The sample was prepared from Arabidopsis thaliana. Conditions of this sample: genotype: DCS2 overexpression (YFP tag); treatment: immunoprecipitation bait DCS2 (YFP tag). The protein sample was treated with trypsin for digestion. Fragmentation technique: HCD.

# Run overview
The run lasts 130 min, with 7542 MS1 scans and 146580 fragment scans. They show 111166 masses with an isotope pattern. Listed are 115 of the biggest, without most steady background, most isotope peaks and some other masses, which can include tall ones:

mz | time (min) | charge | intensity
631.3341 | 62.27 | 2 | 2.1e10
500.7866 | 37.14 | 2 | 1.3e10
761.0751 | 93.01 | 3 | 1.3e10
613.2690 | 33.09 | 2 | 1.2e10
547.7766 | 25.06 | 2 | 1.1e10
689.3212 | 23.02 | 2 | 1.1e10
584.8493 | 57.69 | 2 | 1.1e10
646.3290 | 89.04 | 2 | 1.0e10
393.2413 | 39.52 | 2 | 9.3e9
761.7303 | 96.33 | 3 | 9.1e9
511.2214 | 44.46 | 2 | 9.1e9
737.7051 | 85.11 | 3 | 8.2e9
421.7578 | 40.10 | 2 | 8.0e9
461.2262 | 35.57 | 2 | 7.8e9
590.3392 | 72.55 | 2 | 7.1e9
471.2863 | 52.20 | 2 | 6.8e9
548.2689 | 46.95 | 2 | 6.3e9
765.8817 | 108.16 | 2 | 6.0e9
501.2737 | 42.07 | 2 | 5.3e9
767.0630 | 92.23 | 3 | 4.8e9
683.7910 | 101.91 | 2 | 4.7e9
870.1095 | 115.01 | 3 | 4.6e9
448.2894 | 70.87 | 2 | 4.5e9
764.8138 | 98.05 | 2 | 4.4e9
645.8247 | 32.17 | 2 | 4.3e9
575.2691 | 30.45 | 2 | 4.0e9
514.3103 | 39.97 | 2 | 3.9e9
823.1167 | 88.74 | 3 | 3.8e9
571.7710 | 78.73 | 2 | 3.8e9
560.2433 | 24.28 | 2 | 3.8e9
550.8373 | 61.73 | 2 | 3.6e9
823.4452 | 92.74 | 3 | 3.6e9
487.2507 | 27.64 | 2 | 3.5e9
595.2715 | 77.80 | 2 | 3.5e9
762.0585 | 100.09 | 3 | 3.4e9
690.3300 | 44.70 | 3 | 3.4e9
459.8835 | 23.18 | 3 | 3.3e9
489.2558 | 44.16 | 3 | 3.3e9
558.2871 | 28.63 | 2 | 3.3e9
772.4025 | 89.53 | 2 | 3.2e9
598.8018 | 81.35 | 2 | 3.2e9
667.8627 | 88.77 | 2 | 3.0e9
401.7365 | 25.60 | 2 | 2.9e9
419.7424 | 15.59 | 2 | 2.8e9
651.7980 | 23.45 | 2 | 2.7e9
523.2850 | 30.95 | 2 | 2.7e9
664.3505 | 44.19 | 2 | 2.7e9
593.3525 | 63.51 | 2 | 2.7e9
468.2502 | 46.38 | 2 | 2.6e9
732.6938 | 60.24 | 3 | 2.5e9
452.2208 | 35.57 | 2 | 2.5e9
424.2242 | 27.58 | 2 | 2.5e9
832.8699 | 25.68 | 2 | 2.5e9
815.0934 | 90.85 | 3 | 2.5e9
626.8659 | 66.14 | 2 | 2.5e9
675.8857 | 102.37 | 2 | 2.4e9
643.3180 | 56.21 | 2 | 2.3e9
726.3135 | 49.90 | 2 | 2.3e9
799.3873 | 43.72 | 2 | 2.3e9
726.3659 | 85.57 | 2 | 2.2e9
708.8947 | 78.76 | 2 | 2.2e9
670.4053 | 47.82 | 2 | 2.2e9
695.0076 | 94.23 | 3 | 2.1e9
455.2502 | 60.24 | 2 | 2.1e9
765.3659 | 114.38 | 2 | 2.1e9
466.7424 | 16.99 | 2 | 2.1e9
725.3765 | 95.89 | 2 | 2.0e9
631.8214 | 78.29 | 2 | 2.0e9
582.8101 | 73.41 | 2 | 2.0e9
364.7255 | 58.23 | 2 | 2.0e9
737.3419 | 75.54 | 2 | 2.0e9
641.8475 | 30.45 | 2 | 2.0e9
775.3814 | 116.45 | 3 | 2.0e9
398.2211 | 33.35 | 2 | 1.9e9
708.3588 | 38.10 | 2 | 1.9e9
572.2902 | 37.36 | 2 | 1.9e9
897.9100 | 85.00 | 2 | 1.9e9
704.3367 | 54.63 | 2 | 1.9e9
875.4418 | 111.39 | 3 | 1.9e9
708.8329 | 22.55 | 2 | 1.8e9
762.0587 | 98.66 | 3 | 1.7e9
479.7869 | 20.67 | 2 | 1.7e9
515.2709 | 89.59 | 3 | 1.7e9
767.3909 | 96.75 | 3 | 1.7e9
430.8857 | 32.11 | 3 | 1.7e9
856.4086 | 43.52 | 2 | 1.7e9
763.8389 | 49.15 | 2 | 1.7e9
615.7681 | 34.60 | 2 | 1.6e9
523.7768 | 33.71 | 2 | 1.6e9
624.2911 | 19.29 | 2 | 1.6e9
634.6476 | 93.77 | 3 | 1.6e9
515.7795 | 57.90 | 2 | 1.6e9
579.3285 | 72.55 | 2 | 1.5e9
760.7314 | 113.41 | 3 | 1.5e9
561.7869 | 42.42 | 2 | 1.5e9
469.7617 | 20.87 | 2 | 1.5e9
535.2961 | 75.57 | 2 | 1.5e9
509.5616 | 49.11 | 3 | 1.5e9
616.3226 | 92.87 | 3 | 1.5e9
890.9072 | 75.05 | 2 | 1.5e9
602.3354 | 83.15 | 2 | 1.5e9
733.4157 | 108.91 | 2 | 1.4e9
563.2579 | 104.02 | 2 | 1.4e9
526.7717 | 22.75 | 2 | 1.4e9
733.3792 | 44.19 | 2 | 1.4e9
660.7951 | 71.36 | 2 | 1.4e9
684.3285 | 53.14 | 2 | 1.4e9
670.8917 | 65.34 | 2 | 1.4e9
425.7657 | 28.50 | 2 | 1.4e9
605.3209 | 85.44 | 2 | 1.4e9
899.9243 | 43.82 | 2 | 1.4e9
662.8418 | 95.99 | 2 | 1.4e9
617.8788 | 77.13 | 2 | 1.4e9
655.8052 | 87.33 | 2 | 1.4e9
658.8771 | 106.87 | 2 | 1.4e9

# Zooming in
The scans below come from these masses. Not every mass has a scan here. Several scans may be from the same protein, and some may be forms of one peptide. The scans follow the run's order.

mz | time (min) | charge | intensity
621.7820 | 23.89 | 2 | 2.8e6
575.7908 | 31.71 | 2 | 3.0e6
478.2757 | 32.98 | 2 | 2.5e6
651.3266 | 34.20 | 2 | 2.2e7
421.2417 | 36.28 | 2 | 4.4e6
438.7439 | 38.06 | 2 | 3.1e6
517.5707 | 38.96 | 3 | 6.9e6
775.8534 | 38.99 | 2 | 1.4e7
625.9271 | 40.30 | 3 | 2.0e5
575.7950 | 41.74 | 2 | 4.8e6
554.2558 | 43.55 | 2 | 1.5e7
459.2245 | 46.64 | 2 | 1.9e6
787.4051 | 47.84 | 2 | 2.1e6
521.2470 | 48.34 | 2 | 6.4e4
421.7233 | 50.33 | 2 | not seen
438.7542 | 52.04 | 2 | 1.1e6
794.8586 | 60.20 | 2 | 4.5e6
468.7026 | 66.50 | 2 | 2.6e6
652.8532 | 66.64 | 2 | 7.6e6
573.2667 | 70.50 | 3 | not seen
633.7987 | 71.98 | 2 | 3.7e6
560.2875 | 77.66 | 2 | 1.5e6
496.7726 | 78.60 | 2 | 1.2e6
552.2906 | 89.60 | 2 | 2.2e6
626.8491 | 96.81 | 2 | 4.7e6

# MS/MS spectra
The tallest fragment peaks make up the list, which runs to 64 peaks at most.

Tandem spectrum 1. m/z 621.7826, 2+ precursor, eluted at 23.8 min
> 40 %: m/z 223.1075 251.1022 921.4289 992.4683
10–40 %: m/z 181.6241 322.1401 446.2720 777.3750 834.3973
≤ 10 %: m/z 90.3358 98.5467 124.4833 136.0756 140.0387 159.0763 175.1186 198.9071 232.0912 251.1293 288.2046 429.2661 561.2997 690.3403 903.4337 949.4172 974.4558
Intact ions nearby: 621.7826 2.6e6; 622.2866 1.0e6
Annotated peaks: 175.1186 is y1 +R; 288.2046 is y2 +I; 446.2720 is y4 +GT; 561.2997 is y5 +D; 690.3403 is y6 +E; 777.3750 is y7 +S; 834.3973 is y8 +G; 921.4289 is y9 +S; 992.4683 is y10 +A; 251.1022 is b2 +SY; 322.1401 is b3 +A; 974.4558 is y10-H2O; 223.1075 is a2; 159.0763 is internal-AS; 232.0912 is internal-SGS; 136.0756 is immonium Y
Putative peptide: SYASGSEDGTIR
Confidence: 99%
Protein: Serine-threonine kinase receptor-associated protein (At3g15610, A0A384KUR2)

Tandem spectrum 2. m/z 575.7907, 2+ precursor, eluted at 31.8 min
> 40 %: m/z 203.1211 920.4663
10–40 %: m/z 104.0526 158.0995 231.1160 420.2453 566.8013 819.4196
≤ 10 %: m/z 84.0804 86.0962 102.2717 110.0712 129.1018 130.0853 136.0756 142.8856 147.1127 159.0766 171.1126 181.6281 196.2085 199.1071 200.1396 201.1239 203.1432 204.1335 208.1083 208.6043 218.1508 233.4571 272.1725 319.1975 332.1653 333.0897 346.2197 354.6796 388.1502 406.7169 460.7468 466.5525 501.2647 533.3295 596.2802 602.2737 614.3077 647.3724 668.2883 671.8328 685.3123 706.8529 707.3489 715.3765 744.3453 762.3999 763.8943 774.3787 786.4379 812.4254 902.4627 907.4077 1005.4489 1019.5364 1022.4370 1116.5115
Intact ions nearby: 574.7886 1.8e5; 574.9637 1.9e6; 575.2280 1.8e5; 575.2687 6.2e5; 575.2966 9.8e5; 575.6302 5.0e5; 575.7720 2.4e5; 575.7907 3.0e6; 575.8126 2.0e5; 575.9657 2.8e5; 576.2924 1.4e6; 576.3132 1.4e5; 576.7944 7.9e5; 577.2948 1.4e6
Annotated peaks: 147.1127 is y1 +K; 218.1508 is y2 +A; 319.1975 is y3 +T; 420.2453 is y4 +T; 533.3295 is y5 +L; 647.3724 is y6 +N; 762.3999 is y7 +D; 819.4196 is y8 +G; 920.4663 is y9 +T; 1019.5364 is y10 +V; 231.1160 is b2 +MV; 332.1653 is b3 +T; 129.1018 is y1-H2O; 130.0853 is y1-NH3; 200.1396 is y2-H2O; 201.1239 is y2-NH3; 902.4627 is y9-H2O; 501.2647 is y10-H2O²⁺; 203.1211 is a2; 159.0766 is internal-TG; 84.0804 is immonium K-NH3; 86.0962 is immonium L/I; 104.0526 is immonium M
Putative peptide: MVTGDNLTTAK
Confidence: 99%
Protein: Calcium-transporting ATPase 1 (ACA1, Q37145)

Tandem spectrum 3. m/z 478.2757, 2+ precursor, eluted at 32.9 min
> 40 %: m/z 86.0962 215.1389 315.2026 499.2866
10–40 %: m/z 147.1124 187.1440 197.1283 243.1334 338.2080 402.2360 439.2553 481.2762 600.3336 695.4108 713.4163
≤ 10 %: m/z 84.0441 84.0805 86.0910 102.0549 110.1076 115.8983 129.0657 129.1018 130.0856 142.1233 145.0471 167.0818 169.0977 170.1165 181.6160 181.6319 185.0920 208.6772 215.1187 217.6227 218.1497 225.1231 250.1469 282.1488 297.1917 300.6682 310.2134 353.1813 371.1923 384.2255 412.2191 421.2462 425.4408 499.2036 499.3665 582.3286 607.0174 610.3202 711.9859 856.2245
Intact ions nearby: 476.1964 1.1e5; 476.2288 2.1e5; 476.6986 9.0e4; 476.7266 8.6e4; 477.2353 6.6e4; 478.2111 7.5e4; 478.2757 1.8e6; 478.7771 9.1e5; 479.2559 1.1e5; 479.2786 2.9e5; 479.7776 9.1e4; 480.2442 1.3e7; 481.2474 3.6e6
Annotated peaks: 147.1124 is y1 +K; 218.1497 is y2 +A; 315.2026 is y3 +P; 402.2360 is y4 +S; 499.2866 is y5 +P; 250.1469 is y5²⁺; 600.3336 is y6 +T; 300.6682 is y6²⁺; 713.4163 is y7 +L; 243.1334 is b2 +EI; 129.1018 is y1-H2O; 130.0856 is y1-NH3; 297.1917 is y3-H2O; 384.2255 is y4-H2O; 481.2762 is y5-H2O; 582.3286 is y6-H2O; 695.4108 is y7-H2O; 225.1231 is b2-H2O; 338.2080 is b3-H2O; 439.2553 is b4-H2O; 102.0549 is a1; 215.1389 is a2; 167.0818 is internal-PS-H2O; 169.0977 is internal-PA; 185.0920 is internal-PS; 353.1813 is internal-PSPA; 84.0441 is immonium E-H2O; 84.0805 is immonium K-NH3; 86.0962 is immonium L/I
Putative peptide: EILTPSPAK
Confidence: 99%
Protein: Probable mitochondrial import inner membrane translocase subunit TIM21 (TIM21, Q1G3L1)

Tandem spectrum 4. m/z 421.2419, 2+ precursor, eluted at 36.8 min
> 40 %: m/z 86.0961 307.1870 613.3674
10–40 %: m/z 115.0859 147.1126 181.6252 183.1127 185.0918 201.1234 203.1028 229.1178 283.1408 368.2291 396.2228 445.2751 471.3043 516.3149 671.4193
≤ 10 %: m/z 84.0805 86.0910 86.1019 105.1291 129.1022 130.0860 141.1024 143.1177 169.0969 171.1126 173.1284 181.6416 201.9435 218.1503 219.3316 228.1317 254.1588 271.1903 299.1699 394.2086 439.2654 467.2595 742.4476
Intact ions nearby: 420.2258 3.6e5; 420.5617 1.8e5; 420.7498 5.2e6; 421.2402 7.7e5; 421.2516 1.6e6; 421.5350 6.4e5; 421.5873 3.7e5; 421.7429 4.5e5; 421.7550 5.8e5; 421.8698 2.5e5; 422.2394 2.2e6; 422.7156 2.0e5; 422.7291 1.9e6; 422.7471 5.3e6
Annotated peaks: 147.1126 is y1 +K; 218.1503 is y2 +A; 445.2751 is y4 +NL; 516.3149 is y5 +A; 613.3674 is y6 +P; 307.1870 is y6²⁺; 229.1178 is b2 +ID; 129.1022 is y1-H2O; 130.0860 is y1-NH3; 201.1234 is a2; 141.1024 is internal-PA-CO; 169.0969 is internal-PA; 283.1408 is internal-PAN; 299.1699 is internal-ANL; 396.2228 is internal-PANL; 467.2595 is internal-PANLA; 84.0805 is immonium K-NH3; 86.0961 is immonium L/I
Putative peptide: IDPANLAK
Confidence: 85%
Next best: something else - 15%
Protein: hypothetical protein (AT9943_LOCUS2194, A0A7G2DZG2)

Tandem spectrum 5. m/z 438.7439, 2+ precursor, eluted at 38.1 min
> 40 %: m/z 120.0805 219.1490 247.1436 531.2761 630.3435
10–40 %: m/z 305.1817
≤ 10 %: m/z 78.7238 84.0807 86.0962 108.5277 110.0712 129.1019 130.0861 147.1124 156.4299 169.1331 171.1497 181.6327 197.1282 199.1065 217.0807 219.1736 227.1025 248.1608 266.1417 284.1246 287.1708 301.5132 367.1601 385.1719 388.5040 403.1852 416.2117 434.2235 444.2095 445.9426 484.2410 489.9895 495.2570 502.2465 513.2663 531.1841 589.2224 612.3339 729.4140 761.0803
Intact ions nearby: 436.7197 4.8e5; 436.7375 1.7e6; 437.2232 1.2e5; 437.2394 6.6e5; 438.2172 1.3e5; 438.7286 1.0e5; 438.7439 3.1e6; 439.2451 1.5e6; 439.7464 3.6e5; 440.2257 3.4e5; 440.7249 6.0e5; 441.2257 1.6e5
Annotated peaks: 147.1124 is y1 +K; 248.1608 is y2 +T; 305.1817 is y3 +G; 434.2235 is y4 +E; 531.2761 is y5 +P; 266.1417 is y5²⁺; 630.3435 is y6 +V; 729.4140 is y7 +V; 247.1436 is b2 +FV; 129.1019 is y1-H2O; 130.0861 is y1-NH3; 287.1708 is y3-H2O; 416.2117 is y4-H2O; 513.2663 is y5-H2O; 612.3339 is y6-H2O; 219.1490 is a2; 169.1331 is internal-VP-CO; 197.1282 is internal-VP; 199.1065 is internal-PE-CO; 227.1025 is internal-PE; 284.1246 is internal-PEG; 385.1719 is internal-PEGT; 84.0807 is immonium K-NH3; 120.0805 is immonium F
Putative peptide: FVVPEGTK
Confidence: 99%
Protein: DNA-directed RNA polymerases II, IV and V subunit 11 (NRPB11, Q38859)

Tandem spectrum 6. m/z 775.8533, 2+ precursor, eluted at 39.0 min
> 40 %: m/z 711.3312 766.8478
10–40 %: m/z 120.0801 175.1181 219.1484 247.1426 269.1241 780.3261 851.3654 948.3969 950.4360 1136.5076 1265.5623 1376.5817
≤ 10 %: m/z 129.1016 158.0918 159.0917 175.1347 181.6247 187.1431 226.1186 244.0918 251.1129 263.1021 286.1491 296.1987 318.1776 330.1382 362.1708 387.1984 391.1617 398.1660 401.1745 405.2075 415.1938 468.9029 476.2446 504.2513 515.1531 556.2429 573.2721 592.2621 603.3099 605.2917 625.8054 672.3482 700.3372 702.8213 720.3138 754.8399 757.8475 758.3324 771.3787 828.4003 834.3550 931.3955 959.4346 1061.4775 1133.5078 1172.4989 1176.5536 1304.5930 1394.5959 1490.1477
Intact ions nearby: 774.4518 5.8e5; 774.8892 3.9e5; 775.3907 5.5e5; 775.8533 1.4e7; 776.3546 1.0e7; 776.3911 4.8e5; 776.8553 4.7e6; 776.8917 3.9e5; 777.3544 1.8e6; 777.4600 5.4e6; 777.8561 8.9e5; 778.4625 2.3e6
Annotated peaks: 318.1776 is y3 +GNK; 405.2075 is y4 +S; 476.2446 is y5 +A; 605.2917 is y6 +E; 720.3138 is y7 +D; 834.3550 is y8 +N; 948.3969 is y9 +N; 1061.4775 is y10 +L; 247.1426 is b2 +VF; 362.1708 is b3 +D; 603.3099 is b5 +QL; 129.1016 is y1-H2O; 387.1984 is y4-H2O; 1172.4989 is y11-NH3; 700.3372 is b6-NH3; 219.1484 is a2; 766.8478 is parent-H2O²⁺; 330.1382 is internal-ASGN; 391.1617 is internal-FDQ; 120.0801 is immonium F
Putative peptide: VFDQLNNDEASGNK
Confidence: 99%
Protein: Histidine biosynthesis bifunctional protein hisIE, chloroplastic (HISN2, O82768)

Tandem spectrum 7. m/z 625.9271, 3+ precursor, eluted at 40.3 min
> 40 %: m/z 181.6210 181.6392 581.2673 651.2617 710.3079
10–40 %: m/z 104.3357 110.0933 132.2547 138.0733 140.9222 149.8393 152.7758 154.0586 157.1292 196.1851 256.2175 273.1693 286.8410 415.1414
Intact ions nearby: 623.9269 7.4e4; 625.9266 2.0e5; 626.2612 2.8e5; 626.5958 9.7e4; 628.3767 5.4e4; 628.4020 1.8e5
Annotated peaks: 581.2673 is y4; 710.3079 is y5 +E; 651.2617 is b5
Putative peptide: KDEDYPTGEMEYENR
Confidence: 60%
Next best: something else - 40%
Protein: Serine protease SPPA, chloroplastic (SPPA, Q9C9C0), if the peptide is right

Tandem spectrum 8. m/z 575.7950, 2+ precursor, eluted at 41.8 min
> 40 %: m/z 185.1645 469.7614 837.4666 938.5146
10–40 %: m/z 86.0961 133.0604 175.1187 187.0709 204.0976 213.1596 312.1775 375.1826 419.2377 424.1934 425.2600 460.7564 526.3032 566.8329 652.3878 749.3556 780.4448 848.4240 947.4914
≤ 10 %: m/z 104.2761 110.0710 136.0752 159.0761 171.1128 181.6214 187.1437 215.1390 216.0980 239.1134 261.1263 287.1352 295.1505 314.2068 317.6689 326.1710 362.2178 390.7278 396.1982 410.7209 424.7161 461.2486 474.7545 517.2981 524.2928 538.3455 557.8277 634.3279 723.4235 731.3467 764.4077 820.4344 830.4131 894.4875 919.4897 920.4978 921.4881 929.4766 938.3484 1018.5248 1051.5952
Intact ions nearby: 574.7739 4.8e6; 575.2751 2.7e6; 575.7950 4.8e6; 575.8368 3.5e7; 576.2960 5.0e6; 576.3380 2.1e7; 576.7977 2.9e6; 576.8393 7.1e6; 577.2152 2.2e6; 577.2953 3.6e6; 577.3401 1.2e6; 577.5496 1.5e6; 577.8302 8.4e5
Annotated peaks: 133.0604 is y1 +N; 204.0976 is y2 +A; 239.1134 is b2 +HT; 424.1934 is b4 +GQ; 261.1263 is b5²⁺ +P; 634.3279 is b6 +L; 317.6689 is b6²⁺; 749.3556 is b7 +D; 375.1826 is b7²⁺; 848.4240 is b8 +V; 424.7161 is b8²⁺; 947.4914 is b9 +V; 1018.5248 is b10 +A; 187.0709 is y2-NH3; 731.3467 is b7-H2O; 830.4131 is b8-H2O; 929.4766 is b9-H2O; 396.1982 is a4; 820.4344 is a8; 287.1352 is internal-TGQ; 326.1710 is internal-PLD; 86.0961 is immonium L/I; 110.0710 is immonium H
Putative peptide: HTGQPLDVVAN
Confidence: 99%
Protein: ATP-dependent Clp protease proteolytic subunit 2, mitochondrial (CLPP2, Q9FN42)

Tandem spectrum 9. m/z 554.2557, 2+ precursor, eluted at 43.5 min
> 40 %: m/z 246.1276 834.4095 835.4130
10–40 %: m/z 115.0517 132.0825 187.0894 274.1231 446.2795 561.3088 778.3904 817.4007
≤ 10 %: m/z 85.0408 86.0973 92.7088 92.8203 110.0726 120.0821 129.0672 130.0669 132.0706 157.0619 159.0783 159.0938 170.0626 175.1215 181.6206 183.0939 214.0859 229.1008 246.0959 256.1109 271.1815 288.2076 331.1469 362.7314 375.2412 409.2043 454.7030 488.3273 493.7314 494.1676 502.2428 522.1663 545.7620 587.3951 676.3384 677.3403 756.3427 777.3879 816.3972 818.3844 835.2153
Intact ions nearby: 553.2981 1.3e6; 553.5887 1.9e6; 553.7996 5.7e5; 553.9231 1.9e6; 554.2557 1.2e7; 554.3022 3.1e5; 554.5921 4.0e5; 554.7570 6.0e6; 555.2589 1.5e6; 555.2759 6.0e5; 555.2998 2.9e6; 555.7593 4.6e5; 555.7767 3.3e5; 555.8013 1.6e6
Annotated peaks: 175.1215 is y1 +R; 288.2076 is y2 +L; 375.2412 is y3 +S; 446.2795 is y4 +A; 561.3088 is y5 +D; 676.3384 is y6 +D; 777.3879 is y7 +T; 834.4095 is y8 +G; 274.1231 is b2 +SW; 331.1469 is b3 +G; 271.1815 is y2-NH3; 816.3972 is y8-H2O; 256.1109 is b2-H2O; 246.1276 is a2; 159.0783 is internal-GT; 86.0973 is immonium L/I; 159.0938 is immonium W
Putative peptide: SWGTDDASLR
Confidence: 99%
Protein: Glycine-rich RNA-binding protein 2, mitochondrial (RBG2, Q9SVM8)

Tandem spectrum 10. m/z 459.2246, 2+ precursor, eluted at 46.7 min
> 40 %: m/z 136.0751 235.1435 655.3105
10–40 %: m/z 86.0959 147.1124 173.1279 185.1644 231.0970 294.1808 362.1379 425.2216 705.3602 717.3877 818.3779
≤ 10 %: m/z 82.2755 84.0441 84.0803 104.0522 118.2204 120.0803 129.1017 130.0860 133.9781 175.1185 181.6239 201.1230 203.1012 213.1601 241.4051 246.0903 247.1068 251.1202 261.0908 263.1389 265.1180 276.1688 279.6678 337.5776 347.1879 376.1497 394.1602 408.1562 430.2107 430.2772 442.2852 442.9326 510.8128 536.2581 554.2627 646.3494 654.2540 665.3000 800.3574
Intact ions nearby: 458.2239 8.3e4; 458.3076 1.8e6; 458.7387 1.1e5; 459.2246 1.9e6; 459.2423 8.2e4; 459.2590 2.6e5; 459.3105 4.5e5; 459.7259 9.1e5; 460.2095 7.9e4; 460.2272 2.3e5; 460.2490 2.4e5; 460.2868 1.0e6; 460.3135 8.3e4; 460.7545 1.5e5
Annotated peaks: 147.1124 is y1 +K; 294.1808 is y2 +F; 425.2216 is y3 +M; 554.2627 is y4 +E; 655.3105 is y5 +T; 818.3779 is y6 +Y; 263.1389 is b2 +VY; 129.1017 is y1-H2O; 130.0860 is y1-NH3; 276.1688 is y2-H2O; 536.2581 is y4-H2O; 800.3574 is y6-H2O; 235.1435 is a2; 203.1012 is internal-TE-CO; 231.0970 is internal-TE; 247.1068 is internal-YT-H2O; 261.0908 is internal-EM; 265.1180 is internal-YT; 362.1379 is internal-TEM; 376.1497 is internal-YTE-H2O; 394.1602 is internal-YTE; 408.1562 is internal-EMF; 84.0441 is immonium E-H2O; 84.0803 is immonium K-NH3; 104.0522 is immonium M; 120.0803 is immonium F; 136.0751 is immonium Y
Putative peptide: VYTEMFK
Confidence: 99%
Protein: Probable mitochondrial import inner membrane translocase subunit TIM21 (TIM21, Q1G3L1)

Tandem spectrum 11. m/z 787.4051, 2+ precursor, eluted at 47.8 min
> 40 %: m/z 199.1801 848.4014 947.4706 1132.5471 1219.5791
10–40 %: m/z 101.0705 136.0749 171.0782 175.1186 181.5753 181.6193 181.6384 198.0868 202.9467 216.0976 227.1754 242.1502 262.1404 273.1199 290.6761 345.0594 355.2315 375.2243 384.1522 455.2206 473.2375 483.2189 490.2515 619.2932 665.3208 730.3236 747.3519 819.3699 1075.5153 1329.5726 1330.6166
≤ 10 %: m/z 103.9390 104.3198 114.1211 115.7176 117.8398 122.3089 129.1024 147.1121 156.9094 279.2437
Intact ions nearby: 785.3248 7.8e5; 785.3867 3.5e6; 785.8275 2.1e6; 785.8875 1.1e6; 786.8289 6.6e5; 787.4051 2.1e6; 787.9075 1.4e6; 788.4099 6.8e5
Annotated peaks: 147.1121 is y1 +K; 262.1404 is y2 +D; 375.2243 is y3 +I; 490.2515 is y4 +D; 619.2932 is y5 +E; 747.3519 is y6 +Q; 848.4014 is y7 +T; 947.4706 is y8 +V; 1075.5153 is y9 +Q; 1132.5471 is y10 +G; 1219.5791 is y11 +S; 227.1754 is b2 +LL; 355.2315 is b3 +Q; 129.1024 is y1-H2O; 730.3236 is y6-NH3; 1330.6166 is y12-NH3; 665.3208 is y12-H2O²⁺; 199.1801 is a2; 198.0868 is internal-QS-H2O; 216.0976 is internal-QS; 242.1502 is internal-LQ; 273.1199 is internal-QSG; 101.0705 is immonium Q
Putative peptide: LLQSGQVTQEDIDK
Confidence: 99%
Protein: 2-oxoglutarate dehydrogenase, mitochondrial (AT9943_LOCUS23167, A0A7G2FPY4)

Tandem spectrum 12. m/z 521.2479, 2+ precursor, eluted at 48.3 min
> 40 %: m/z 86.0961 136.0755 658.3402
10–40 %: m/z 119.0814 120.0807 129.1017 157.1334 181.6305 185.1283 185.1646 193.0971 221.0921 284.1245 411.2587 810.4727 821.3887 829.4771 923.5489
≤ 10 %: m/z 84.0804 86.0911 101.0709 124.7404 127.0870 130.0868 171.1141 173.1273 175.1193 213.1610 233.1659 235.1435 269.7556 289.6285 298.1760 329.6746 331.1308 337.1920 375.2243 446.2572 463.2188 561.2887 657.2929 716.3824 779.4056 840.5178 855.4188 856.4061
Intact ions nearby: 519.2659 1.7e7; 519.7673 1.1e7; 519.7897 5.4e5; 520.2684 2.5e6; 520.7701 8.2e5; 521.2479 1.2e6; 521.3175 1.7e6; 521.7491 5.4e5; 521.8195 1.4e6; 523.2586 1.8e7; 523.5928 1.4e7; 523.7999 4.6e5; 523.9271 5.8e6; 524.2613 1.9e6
Annotated peaks: 375.2243 is y3 +LDK; 446.2572 is y4 +A; 561.2887 is y5 +D; 658.3402 is y6 +P; 329.6746 is y6²⁺; 221.0921 is b2 +GY; 129.1017 is y1-H2O; 130.0868 is y1-NH3; 193.0971 is a2; 157.1334 is internal-AL-CO; 185.1283 is internal-AL; 284.1245 is internal-PDA; 84.0804 is immonium K-NH3; 86.0961 is immonium L/I; 136.0755 is immonium Y
Putative peptide: GYYPDALDK
Confidence: 98%
Protein: Protein phosphatase 2C and cyclic nucleotide-binding/kinase domain-containing protein (At2g20050/At2g20040, Q9SL76)

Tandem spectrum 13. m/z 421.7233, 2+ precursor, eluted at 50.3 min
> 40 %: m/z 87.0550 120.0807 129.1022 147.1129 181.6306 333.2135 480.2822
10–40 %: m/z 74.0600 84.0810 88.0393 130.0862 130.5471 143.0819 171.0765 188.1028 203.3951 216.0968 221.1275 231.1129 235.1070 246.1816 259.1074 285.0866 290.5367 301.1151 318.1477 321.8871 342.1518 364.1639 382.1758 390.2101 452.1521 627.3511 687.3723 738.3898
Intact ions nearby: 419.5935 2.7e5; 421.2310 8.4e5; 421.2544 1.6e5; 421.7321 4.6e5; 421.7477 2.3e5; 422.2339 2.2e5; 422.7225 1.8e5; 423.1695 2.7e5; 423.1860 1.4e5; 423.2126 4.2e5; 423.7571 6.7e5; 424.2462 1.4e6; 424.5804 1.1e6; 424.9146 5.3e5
Annotated peaks: none made
Putative peptide: no reliable match

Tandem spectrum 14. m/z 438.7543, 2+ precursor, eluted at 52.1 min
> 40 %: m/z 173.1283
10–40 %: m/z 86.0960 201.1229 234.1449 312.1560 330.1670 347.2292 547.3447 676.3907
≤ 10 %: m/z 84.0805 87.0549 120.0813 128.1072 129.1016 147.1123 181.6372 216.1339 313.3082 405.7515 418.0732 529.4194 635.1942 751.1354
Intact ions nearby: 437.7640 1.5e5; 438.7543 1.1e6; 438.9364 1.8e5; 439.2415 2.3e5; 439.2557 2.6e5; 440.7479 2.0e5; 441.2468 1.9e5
Annotated peaks: 147.1123 is y1 +K; 234.1449 is y2 +S; 347.2292 is y3 +I; 547.3447 is y5 +SI; 676.3907 is y6 +E; 201.1229 is b2 +SL; 330.1670 is b3 +E; 129.1016 is y1-H2O; 216.1339 is y2-H2O; 312.1560 is b3-H2O; 173.1283 is a2; 84.0805 is immonium K-NH3; 86.0960 is immonium L/I
Putative peptide: SLESIISK
Confidence: 98%
Protein: Histidine biosynthesis bifunctional protein hisIE, chloroplastic (HISN2, O82768)

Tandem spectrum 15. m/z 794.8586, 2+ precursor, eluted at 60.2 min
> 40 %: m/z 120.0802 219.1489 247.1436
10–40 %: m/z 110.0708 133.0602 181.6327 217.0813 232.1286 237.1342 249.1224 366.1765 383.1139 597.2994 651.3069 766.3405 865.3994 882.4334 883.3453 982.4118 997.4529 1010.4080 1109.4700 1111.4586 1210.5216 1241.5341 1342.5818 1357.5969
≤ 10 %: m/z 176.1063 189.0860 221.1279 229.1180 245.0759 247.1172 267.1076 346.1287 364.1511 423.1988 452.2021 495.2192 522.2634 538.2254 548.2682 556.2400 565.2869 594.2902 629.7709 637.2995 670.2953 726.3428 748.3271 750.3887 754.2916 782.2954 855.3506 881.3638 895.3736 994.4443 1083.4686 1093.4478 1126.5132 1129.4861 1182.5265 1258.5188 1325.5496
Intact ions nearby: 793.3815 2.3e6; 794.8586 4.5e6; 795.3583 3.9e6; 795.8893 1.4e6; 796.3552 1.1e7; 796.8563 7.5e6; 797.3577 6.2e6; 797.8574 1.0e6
Annotated peaks: 133.0602 is y1 +N; 232.1286 is y2 +V; 597.2994 is y5 +HVE; 726.3428 is y6 +E; 882.4334 is y8 +GV; 997.4529 is y9 +D; 1126.5132 is y10 +E; 1241.5341 is y11 +D; 1342.5818 is y12 +T; 247.1436 is b2 +VF; 1129.4861 is b10; 1357.5969 is b12 +VE; 865.3994 is y8-NH3; 1109.4700 is y10-NH3; 1325.5496 is y12-NH3; 1111.4586 is b10-H2O; 556.2400 is b10-H2O²⁺; 1210.5216 is b11-H2O; 670.2953 is b12-H2O²⁺; 219.1489 is a2; 189.0860 is internal-TD-CO; 217.0813 is internal-TD; 221.1279 is internal-FT-CO; 229.1180 is internal-VE; 237.1342 is internal-HV; 245.0759 is internal-DE; 249.1224 is internal-FT; 267.1076 is internal-EH; 364.1511 is internal-FTD; 366.1765 is internal-VEH; 423.1988 is internal-GVEH; 495.2192 is internal-EHVE; 110.0708 is immonium H; 120.0802 is immonium F
Putative peptide: VFTDEDGVEHVEVN
Confidence: 99%
Protein: Probable mitochondrial import inner membrane translocase subunit TIM21 (TIM21, Q1G3L1)

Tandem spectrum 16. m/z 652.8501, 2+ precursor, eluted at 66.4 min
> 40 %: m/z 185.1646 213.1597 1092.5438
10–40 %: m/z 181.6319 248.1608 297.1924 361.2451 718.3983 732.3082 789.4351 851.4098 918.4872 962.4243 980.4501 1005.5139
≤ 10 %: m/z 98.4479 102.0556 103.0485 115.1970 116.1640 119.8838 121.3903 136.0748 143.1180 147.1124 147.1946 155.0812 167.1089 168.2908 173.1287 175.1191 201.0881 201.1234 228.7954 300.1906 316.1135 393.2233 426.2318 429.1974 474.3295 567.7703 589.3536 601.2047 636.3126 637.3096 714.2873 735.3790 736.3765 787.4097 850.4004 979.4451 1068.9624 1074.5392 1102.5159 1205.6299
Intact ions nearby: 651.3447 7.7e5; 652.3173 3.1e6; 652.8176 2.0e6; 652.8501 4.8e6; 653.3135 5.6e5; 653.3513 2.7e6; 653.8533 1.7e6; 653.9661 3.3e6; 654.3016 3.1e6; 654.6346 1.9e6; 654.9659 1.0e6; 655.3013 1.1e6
Annotated peaks: 147.1124 is y1 +K; 248.1608 is y2 +T; 361.2451 is y3 +I; 474.3295 is y4 +L; 589.3536 is y5 +D; 718.3983 is y6 +E; 789.4351 is y7 +A; 918.4872 is y8 +E; 1005.5139 is y9 +S; 1092.5438 is y10 +S; 1205.6299 is y11 +L; 213.1597 is b2 +VL; 300.1906 is b3 +S; 1074.5392 is y10-H2O; 185.1646 is a2; 173.1287 is internal-LS-CO; 201.0881 is internal-EA; 201.1234 is internal-LS; 316.1135 is internal-AED; 429.1974 is internal-AEDL; 102.0556 is immonium E
Putative peptide: VLSSEAEDLITK
Confidence: 99%
Protein: Protein phosphatase 2C and cyclic nucleotide-binding/kinase domain-containing protein (At2g20050/At2g20040, Q9SL76)

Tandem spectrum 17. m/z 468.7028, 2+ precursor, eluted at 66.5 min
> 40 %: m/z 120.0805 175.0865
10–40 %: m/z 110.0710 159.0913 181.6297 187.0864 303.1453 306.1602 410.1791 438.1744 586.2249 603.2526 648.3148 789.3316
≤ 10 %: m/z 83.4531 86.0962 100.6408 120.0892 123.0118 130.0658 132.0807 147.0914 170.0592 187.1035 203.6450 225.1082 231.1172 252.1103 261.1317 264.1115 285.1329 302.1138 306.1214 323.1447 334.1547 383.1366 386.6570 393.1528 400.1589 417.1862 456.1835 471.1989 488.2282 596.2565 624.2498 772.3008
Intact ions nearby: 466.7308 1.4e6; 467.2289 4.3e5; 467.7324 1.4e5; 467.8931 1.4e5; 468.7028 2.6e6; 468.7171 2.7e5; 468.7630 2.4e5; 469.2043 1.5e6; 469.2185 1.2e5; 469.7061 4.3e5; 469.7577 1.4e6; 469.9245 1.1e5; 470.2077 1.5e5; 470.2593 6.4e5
Annotated peaks: 303.1453 is y2 +HF; 417.1862 is y3 +N; 488.2282 is y4 +A; 603.2526 is y5 +D; 789.3316 is y6 +W; 334.1547 is b2 +FW; 285.1329 is y2-H2O; 400.1589 is y3-NH3; 471.1989 is y4-NH3; 586.2249 is y5-NH3; 772.3008 is y6-NH3; 386.6570 is y6-NH3²⁺; 306.1602 is a2; 252.1103 is internal-NH; 302.1138 is internal-WD; 323.1447 is internal-ANH; 438.1744 is internal-DANH; 110.0710 is immonium H; 120.0805 is immonium F; 159.0913 is immonium W
Putative peptide: FWDANHF
Confidence: 99%
Protein: Serine-threonine kinase receptor-associated protein (At3g15610, A0A384KUR2)

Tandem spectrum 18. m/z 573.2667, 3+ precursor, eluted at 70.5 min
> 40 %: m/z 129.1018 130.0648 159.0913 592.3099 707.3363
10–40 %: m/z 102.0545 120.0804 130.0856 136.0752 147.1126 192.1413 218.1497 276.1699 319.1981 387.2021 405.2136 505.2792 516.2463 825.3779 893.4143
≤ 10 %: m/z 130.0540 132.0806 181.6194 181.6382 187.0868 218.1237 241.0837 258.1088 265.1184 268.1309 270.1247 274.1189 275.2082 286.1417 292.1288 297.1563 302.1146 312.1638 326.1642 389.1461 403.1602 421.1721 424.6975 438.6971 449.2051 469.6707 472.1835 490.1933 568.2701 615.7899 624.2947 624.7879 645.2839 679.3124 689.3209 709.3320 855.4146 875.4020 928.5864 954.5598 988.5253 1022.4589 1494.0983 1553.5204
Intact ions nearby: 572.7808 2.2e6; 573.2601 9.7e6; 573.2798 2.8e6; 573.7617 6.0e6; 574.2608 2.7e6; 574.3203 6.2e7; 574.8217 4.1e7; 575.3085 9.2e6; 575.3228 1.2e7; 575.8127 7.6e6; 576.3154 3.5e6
Annotated peaks: 147.1126 is y1 +K; 218.1497 is y2 +A; 319.1981 is y3 +T; 505.2792 is y4 +W; 592.3099 is y5 +S; 707.3363 is y6 +D; 893.4143 is y7 +W; 1022.4589 is y8 +E; 276.1699 is b2 +FK; 405.2136 is b3 +E; 825.3779 is b6 +YQE; 129.1018 is y1-H2O; 130.0856 is y1-NH3; 689.3209 is y6-H2O; 875.4020 is y7-H2O; 438.6971 is y7-NH3²⁺; 387.2021 is b3-H2O; 679.3124 is b5-NH3; 258.1088 is internal-QE; 274.1189 is internal-SW; 292.1288 is internal-YQ; 302.1146 is internal-WD; 389.1461 is internal-WDS; 403.1602 is internal-EYQ-H2O; 421.1721 is internal-EYQ; 490.1933 is internal-DSWT; 102.0545 is immonium E; 120.0804 is immonium F; 136.0752 is immonium Y; 159.0913 is immonium W
Putative peptide: FKEYQEWDSWTAK
Confidence: 99%
Protein: Maltose excess protein 1, chloroplastic (MEX1, Q9LF50)

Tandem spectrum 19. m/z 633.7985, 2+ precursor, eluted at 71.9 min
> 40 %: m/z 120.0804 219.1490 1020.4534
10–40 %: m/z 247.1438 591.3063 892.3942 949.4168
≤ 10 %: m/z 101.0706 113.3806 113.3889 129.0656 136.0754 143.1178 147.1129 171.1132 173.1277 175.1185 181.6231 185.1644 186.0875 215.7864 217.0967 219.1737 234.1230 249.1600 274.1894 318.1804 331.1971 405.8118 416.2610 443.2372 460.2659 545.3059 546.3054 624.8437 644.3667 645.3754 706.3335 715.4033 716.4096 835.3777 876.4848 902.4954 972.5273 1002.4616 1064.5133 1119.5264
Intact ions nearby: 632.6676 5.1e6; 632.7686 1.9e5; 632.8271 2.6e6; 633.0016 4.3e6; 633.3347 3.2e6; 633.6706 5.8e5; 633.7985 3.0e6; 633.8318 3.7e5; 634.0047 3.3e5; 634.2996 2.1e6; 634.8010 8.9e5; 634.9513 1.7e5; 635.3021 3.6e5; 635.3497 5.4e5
Annotated peaks: 175.1185 is y1 +R; 274.1894 is y2 +V; 460.2659 is y3 +W; 591.3063 is y4 +M; 706.3335 is y5 +D; 835.3777 is y6 +E; 892.3942 is y7 +G; 949.4168 is y8 +G; 1020.4534 is y9 +A; 1119.5264 is y10 +V; 247.1438 is b2 +FV; 318.1804 is b3 +A; 443.2372 is y3-NH3; 219.1490 is a2; 101.0706 is internal-AG-CO; 129.0656 is internal-AG; 143.1178 is internal-VA-CO; 171.1132 is internal-VA; 186.0875 is internal-AGG; 120.0804 is immonium F
Putative peptide: FVAGGEDMWVR
Confidence: 99%
Protein: Serine-threonine kinase receptor-associated protein (At3g15610, A0A384KUR2)

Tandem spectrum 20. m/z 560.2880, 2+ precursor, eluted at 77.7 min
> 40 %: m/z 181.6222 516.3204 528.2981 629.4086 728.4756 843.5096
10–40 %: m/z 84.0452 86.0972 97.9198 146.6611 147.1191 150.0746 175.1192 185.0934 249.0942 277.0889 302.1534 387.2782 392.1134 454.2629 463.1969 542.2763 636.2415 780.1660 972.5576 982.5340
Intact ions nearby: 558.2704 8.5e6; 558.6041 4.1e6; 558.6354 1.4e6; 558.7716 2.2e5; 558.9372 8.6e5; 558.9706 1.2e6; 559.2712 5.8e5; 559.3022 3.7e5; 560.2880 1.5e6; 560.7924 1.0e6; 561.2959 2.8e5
Annotated peaks: 175.1192 is y1 +R; 387.2782 is y3 +VL; 516.3204 is y4 +E; 629.4086 is y5 +L; 728.4756 is y6 +V; 843.5096 is y7 +D; 972.5576 is y8 +E; 277.0889 is b2 +M(+15.99)E; 392.1134 is b3 +D; 249.0942 is a2; 528.2981 is parent-CH4SO²⁺; 84.0452 is immonium E-H2O; 86.0972 is immonium L/I
Putative peptide: M(+15.99)EDVLEVLR
Confidence: 99%
Protein: Histidine biosynthesis bifunctional protein hisIE, chloroplastic (HISN2, O82768)

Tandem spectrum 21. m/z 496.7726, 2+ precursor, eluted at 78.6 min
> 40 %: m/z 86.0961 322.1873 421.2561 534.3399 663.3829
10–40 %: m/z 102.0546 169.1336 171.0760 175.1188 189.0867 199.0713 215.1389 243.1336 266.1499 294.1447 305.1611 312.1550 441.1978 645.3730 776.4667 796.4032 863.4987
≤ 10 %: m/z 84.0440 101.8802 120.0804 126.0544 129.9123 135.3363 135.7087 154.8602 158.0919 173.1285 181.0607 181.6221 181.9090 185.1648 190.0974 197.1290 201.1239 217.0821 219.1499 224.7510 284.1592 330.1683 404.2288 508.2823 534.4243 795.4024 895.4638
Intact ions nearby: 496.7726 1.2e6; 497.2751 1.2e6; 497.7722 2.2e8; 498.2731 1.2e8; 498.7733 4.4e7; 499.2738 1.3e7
Annotated peaks: 175.1188 is y1 +R; 322.1873 is y2 +F; 421.2561 is y3 +V; 534.3399 is y4 +L; 663.3829 is y5 +E; 776.4667 is y6 +L; 863.4987 is y7 +S; 217.0821 is b2 +ES; 330.1683 is b3 +L; 158.0919 is y1-NH3; 305.1611 is y2-NH3; 404.2288 is y3-NH3; 645.3730 is y5-H2O; 199.0713 is b2-H2O; 312.1550 is b3-H2O; 441.1978 is b4-H2O; 102.0546 is a1; 189.0867 is a2; 173.1285 is internal-SL-CO; 201.1239 is internal-SL; 215.1389 is internal-LE-CO; 243.1336 is internal-LE; 84.0440 is immonium E-H2O; 86.0961 is immonium L/I; 120.0804 is immonium F
Putative peptide: ESLELVFR
Confidence: 99%
Protein: Mitotic-spindle organizing protein 1A (GIP2, Q9C9T3) (or a close relative)

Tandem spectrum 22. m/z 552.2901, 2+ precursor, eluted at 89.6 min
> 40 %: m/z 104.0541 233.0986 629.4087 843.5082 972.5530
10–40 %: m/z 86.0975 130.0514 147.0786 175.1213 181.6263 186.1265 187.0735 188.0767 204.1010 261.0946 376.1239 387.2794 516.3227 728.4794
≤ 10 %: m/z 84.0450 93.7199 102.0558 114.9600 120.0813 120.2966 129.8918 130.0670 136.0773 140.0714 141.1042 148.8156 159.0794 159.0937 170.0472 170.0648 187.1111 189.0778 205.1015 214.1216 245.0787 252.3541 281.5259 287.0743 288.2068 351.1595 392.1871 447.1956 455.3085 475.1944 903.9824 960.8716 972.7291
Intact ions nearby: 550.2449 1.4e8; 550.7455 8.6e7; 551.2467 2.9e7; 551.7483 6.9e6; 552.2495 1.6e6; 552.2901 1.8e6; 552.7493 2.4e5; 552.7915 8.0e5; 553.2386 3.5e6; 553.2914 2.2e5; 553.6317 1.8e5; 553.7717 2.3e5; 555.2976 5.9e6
Relative to scan 20, this peptide measures about 16.00 Da lighter. The peaks in common include scan 20's y1, y3, y4, y5, y6, y7 and y8. Shifted by that mass: scan 20's b2 to 261.0946, b3 to 376.1239.
Annotated peaks: 175.1213 is y1 +R; 288.2068 is y2 +L; 387.2794 is y3 +V; 516.3227 is y4 +E; 629.4087 is y5 +L; 728.4794 is y6 +V; 843.5082 is y7 +D; 972.5530 is y8 +E; 261.0946 is b2 +ME; 376.1239 is b3 +D; 475.1944 is b4 +V; 233.0986 is a2; 447.1956 is a4; 245.0787 is internal-ED; 84.0450 is immonium E-H2O; 86.0975 is immonium L/I; 102.0558 is immonium E; 104.0541 is immonium M
Putative peptide: MEDVLEVLR
Confidence: 99%
Protein: Histidine biosynthesis bifunctional protein hisIE, chloroplastic (HISN2, O82768)

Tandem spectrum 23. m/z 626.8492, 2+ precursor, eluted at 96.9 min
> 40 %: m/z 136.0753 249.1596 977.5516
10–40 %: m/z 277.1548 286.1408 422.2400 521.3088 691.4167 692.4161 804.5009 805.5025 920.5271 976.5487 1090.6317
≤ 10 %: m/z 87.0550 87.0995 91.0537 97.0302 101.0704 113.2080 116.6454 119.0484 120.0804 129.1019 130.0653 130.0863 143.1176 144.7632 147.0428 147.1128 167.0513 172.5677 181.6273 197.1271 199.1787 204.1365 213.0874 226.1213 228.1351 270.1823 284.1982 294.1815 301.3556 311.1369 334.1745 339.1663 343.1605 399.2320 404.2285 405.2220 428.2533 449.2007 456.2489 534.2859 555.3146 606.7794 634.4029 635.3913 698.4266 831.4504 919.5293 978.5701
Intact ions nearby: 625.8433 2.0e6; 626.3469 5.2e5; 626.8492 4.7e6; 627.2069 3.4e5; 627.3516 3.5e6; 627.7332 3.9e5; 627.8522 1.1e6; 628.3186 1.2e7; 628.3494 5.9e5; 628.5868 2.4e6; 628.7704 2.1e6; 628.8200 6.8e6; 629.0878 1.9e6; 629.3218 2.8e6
Annotated peaks: 147.1128 is y1 +K; 294.1815 is y2 +F; 422.2400 is y3 +Q; 521.3088 is y4 +V; 634.4029 is y5 +L; 691.4167 is y6 +G; 804.5009 is y7 +L; 919.5293 is y8 +D; 976.5487 is y9 +G; 277.1548 is b2 +YL; 334.1745 is b3 +G; 449.2007 is b4 +D; 831.4504 is b8; 129.1019 is y1-H2O; 130.0863 is y1-NH3; 404.2285 is y3-H2O; 249.1596 is a2; 228.1351 is internal-VQ; 270.1823 is internal-GLV; 284.1982 is internal-LGL; 286.1408 is internal-LGD; 343.1605 is internal-GDLG; 101.0704 is immonium Q; 120.0804 is immonium F; 136.0753 is immonium Y
Putative peptide: YLGDLGLVQFK
Confidence: 99%
Protein: V-type proton ATPase subunit a3 (VHA-a3, Q8W4S4) (or a close relative)

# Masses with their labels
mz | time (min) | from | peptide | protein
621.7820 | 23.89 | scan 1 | SYASGSEDGTIR | Serine-threonine kinase receptor-associated protein (A0A384KUR2)
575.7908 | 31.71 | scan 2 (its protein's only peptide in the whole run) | MVTGDNLTTAK | ACA1 (rests on one peptide)
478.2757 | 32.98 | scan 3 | EILTPSPAK | TIM21
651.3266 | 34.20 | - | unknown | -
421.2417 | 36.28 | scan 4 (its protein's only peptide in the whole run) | IDPANLAK | hypothetical protein (A0A7G2DZG2) (rests on one peptide)
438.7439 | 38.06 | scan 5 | FVVPEGTK | NRPB11
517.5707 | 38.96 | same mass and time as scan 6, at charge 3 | VFDQLNNDEASGNK | HISN2
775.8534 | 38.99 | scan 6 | VFDQLNNDEASGNK | HISN2
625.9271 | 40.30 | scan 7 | KDEDYPTGEMEYENR (uncertain) | SPPA, if the peptide is right
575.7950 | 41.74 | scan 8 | HTGQPLDVVAN | CLPP2
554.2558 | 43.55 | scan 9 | SWGTDDASLR | RBG2
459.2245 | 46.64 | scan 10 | VYTEMFK | TIM21
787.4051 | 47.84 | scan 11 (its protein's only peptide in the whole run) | LLQSGQVTQEDIDK | 2-oxoglutarate dehydrogenase, mitochondrial (A0A7G2FPY4) (rests on one peptide)
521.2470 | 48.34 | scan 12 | GYYPDALDK | At2g20050/At2g20040
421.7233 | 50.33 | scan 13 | unknown | -
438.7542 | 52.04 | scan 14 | SLESIISK | HISN2
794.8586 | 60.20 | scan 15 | VFTDEDGVEHVEVN | TIM21
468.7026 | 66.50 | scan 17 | FWDANHF | Serine-threonine kinase receptor-associated protein (A0A384KUR2)
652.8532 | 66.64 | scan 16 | VLSSEAEDLITK | At2g20050/At2g20040
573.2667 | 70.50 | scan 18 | FKEYQEWDSWTAK | MEX1
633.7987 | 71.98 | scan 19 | FVAGGEDMWVR | Serine-threonine kinase receptor-associated protein (A0A384KUR2)
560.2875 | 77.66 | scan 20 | M(+15.99)EDVLEVLR | HISN2
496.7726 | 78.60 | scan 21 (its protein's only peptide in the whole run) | ESLELVFR | GIP2 (or a close relative) (rests on one peptide)
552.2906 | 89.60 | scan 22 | MEDVLEVLR | HISN2
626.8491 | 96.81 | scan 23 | YLGDLGLVQFK | VHA-a3 (or a close relative)

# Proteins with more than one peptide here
- Scans 1, 17 and 19: 3 peptides of Serine-threonine kinase receptor-associated protein (At3g15610, A0A384KUR2). These scans cover residues 212-218, 243-253 and 284-295 of its 341 residues.
- Scans 3, 10 and 15: 3 peptides of Probable mitochondrial import inner membrane translocase subunit TIM21 (TIM21, Q1G3L1). These scans cover residues 206-219, 231-237 and 252-260 of its 269 residues.
- Scans 6, 14, 20 and 22: 3 peptides of Histidine biosynthesis bifunctional protein hisIE, chloroplastic (HISN2, O82768). These scans cover residues 157-170, 178-185 and 257-265 of its 281 residues.
- Scans 12 and 16: 2 peptides of Protein phosphatase 2C and cyclic nucleotide-binding/kinase domain-containing protein (At2g20050/At2g20040, Q9SL76). These scans cover residues 115-123 and 1002-1013 of its 1094 residues.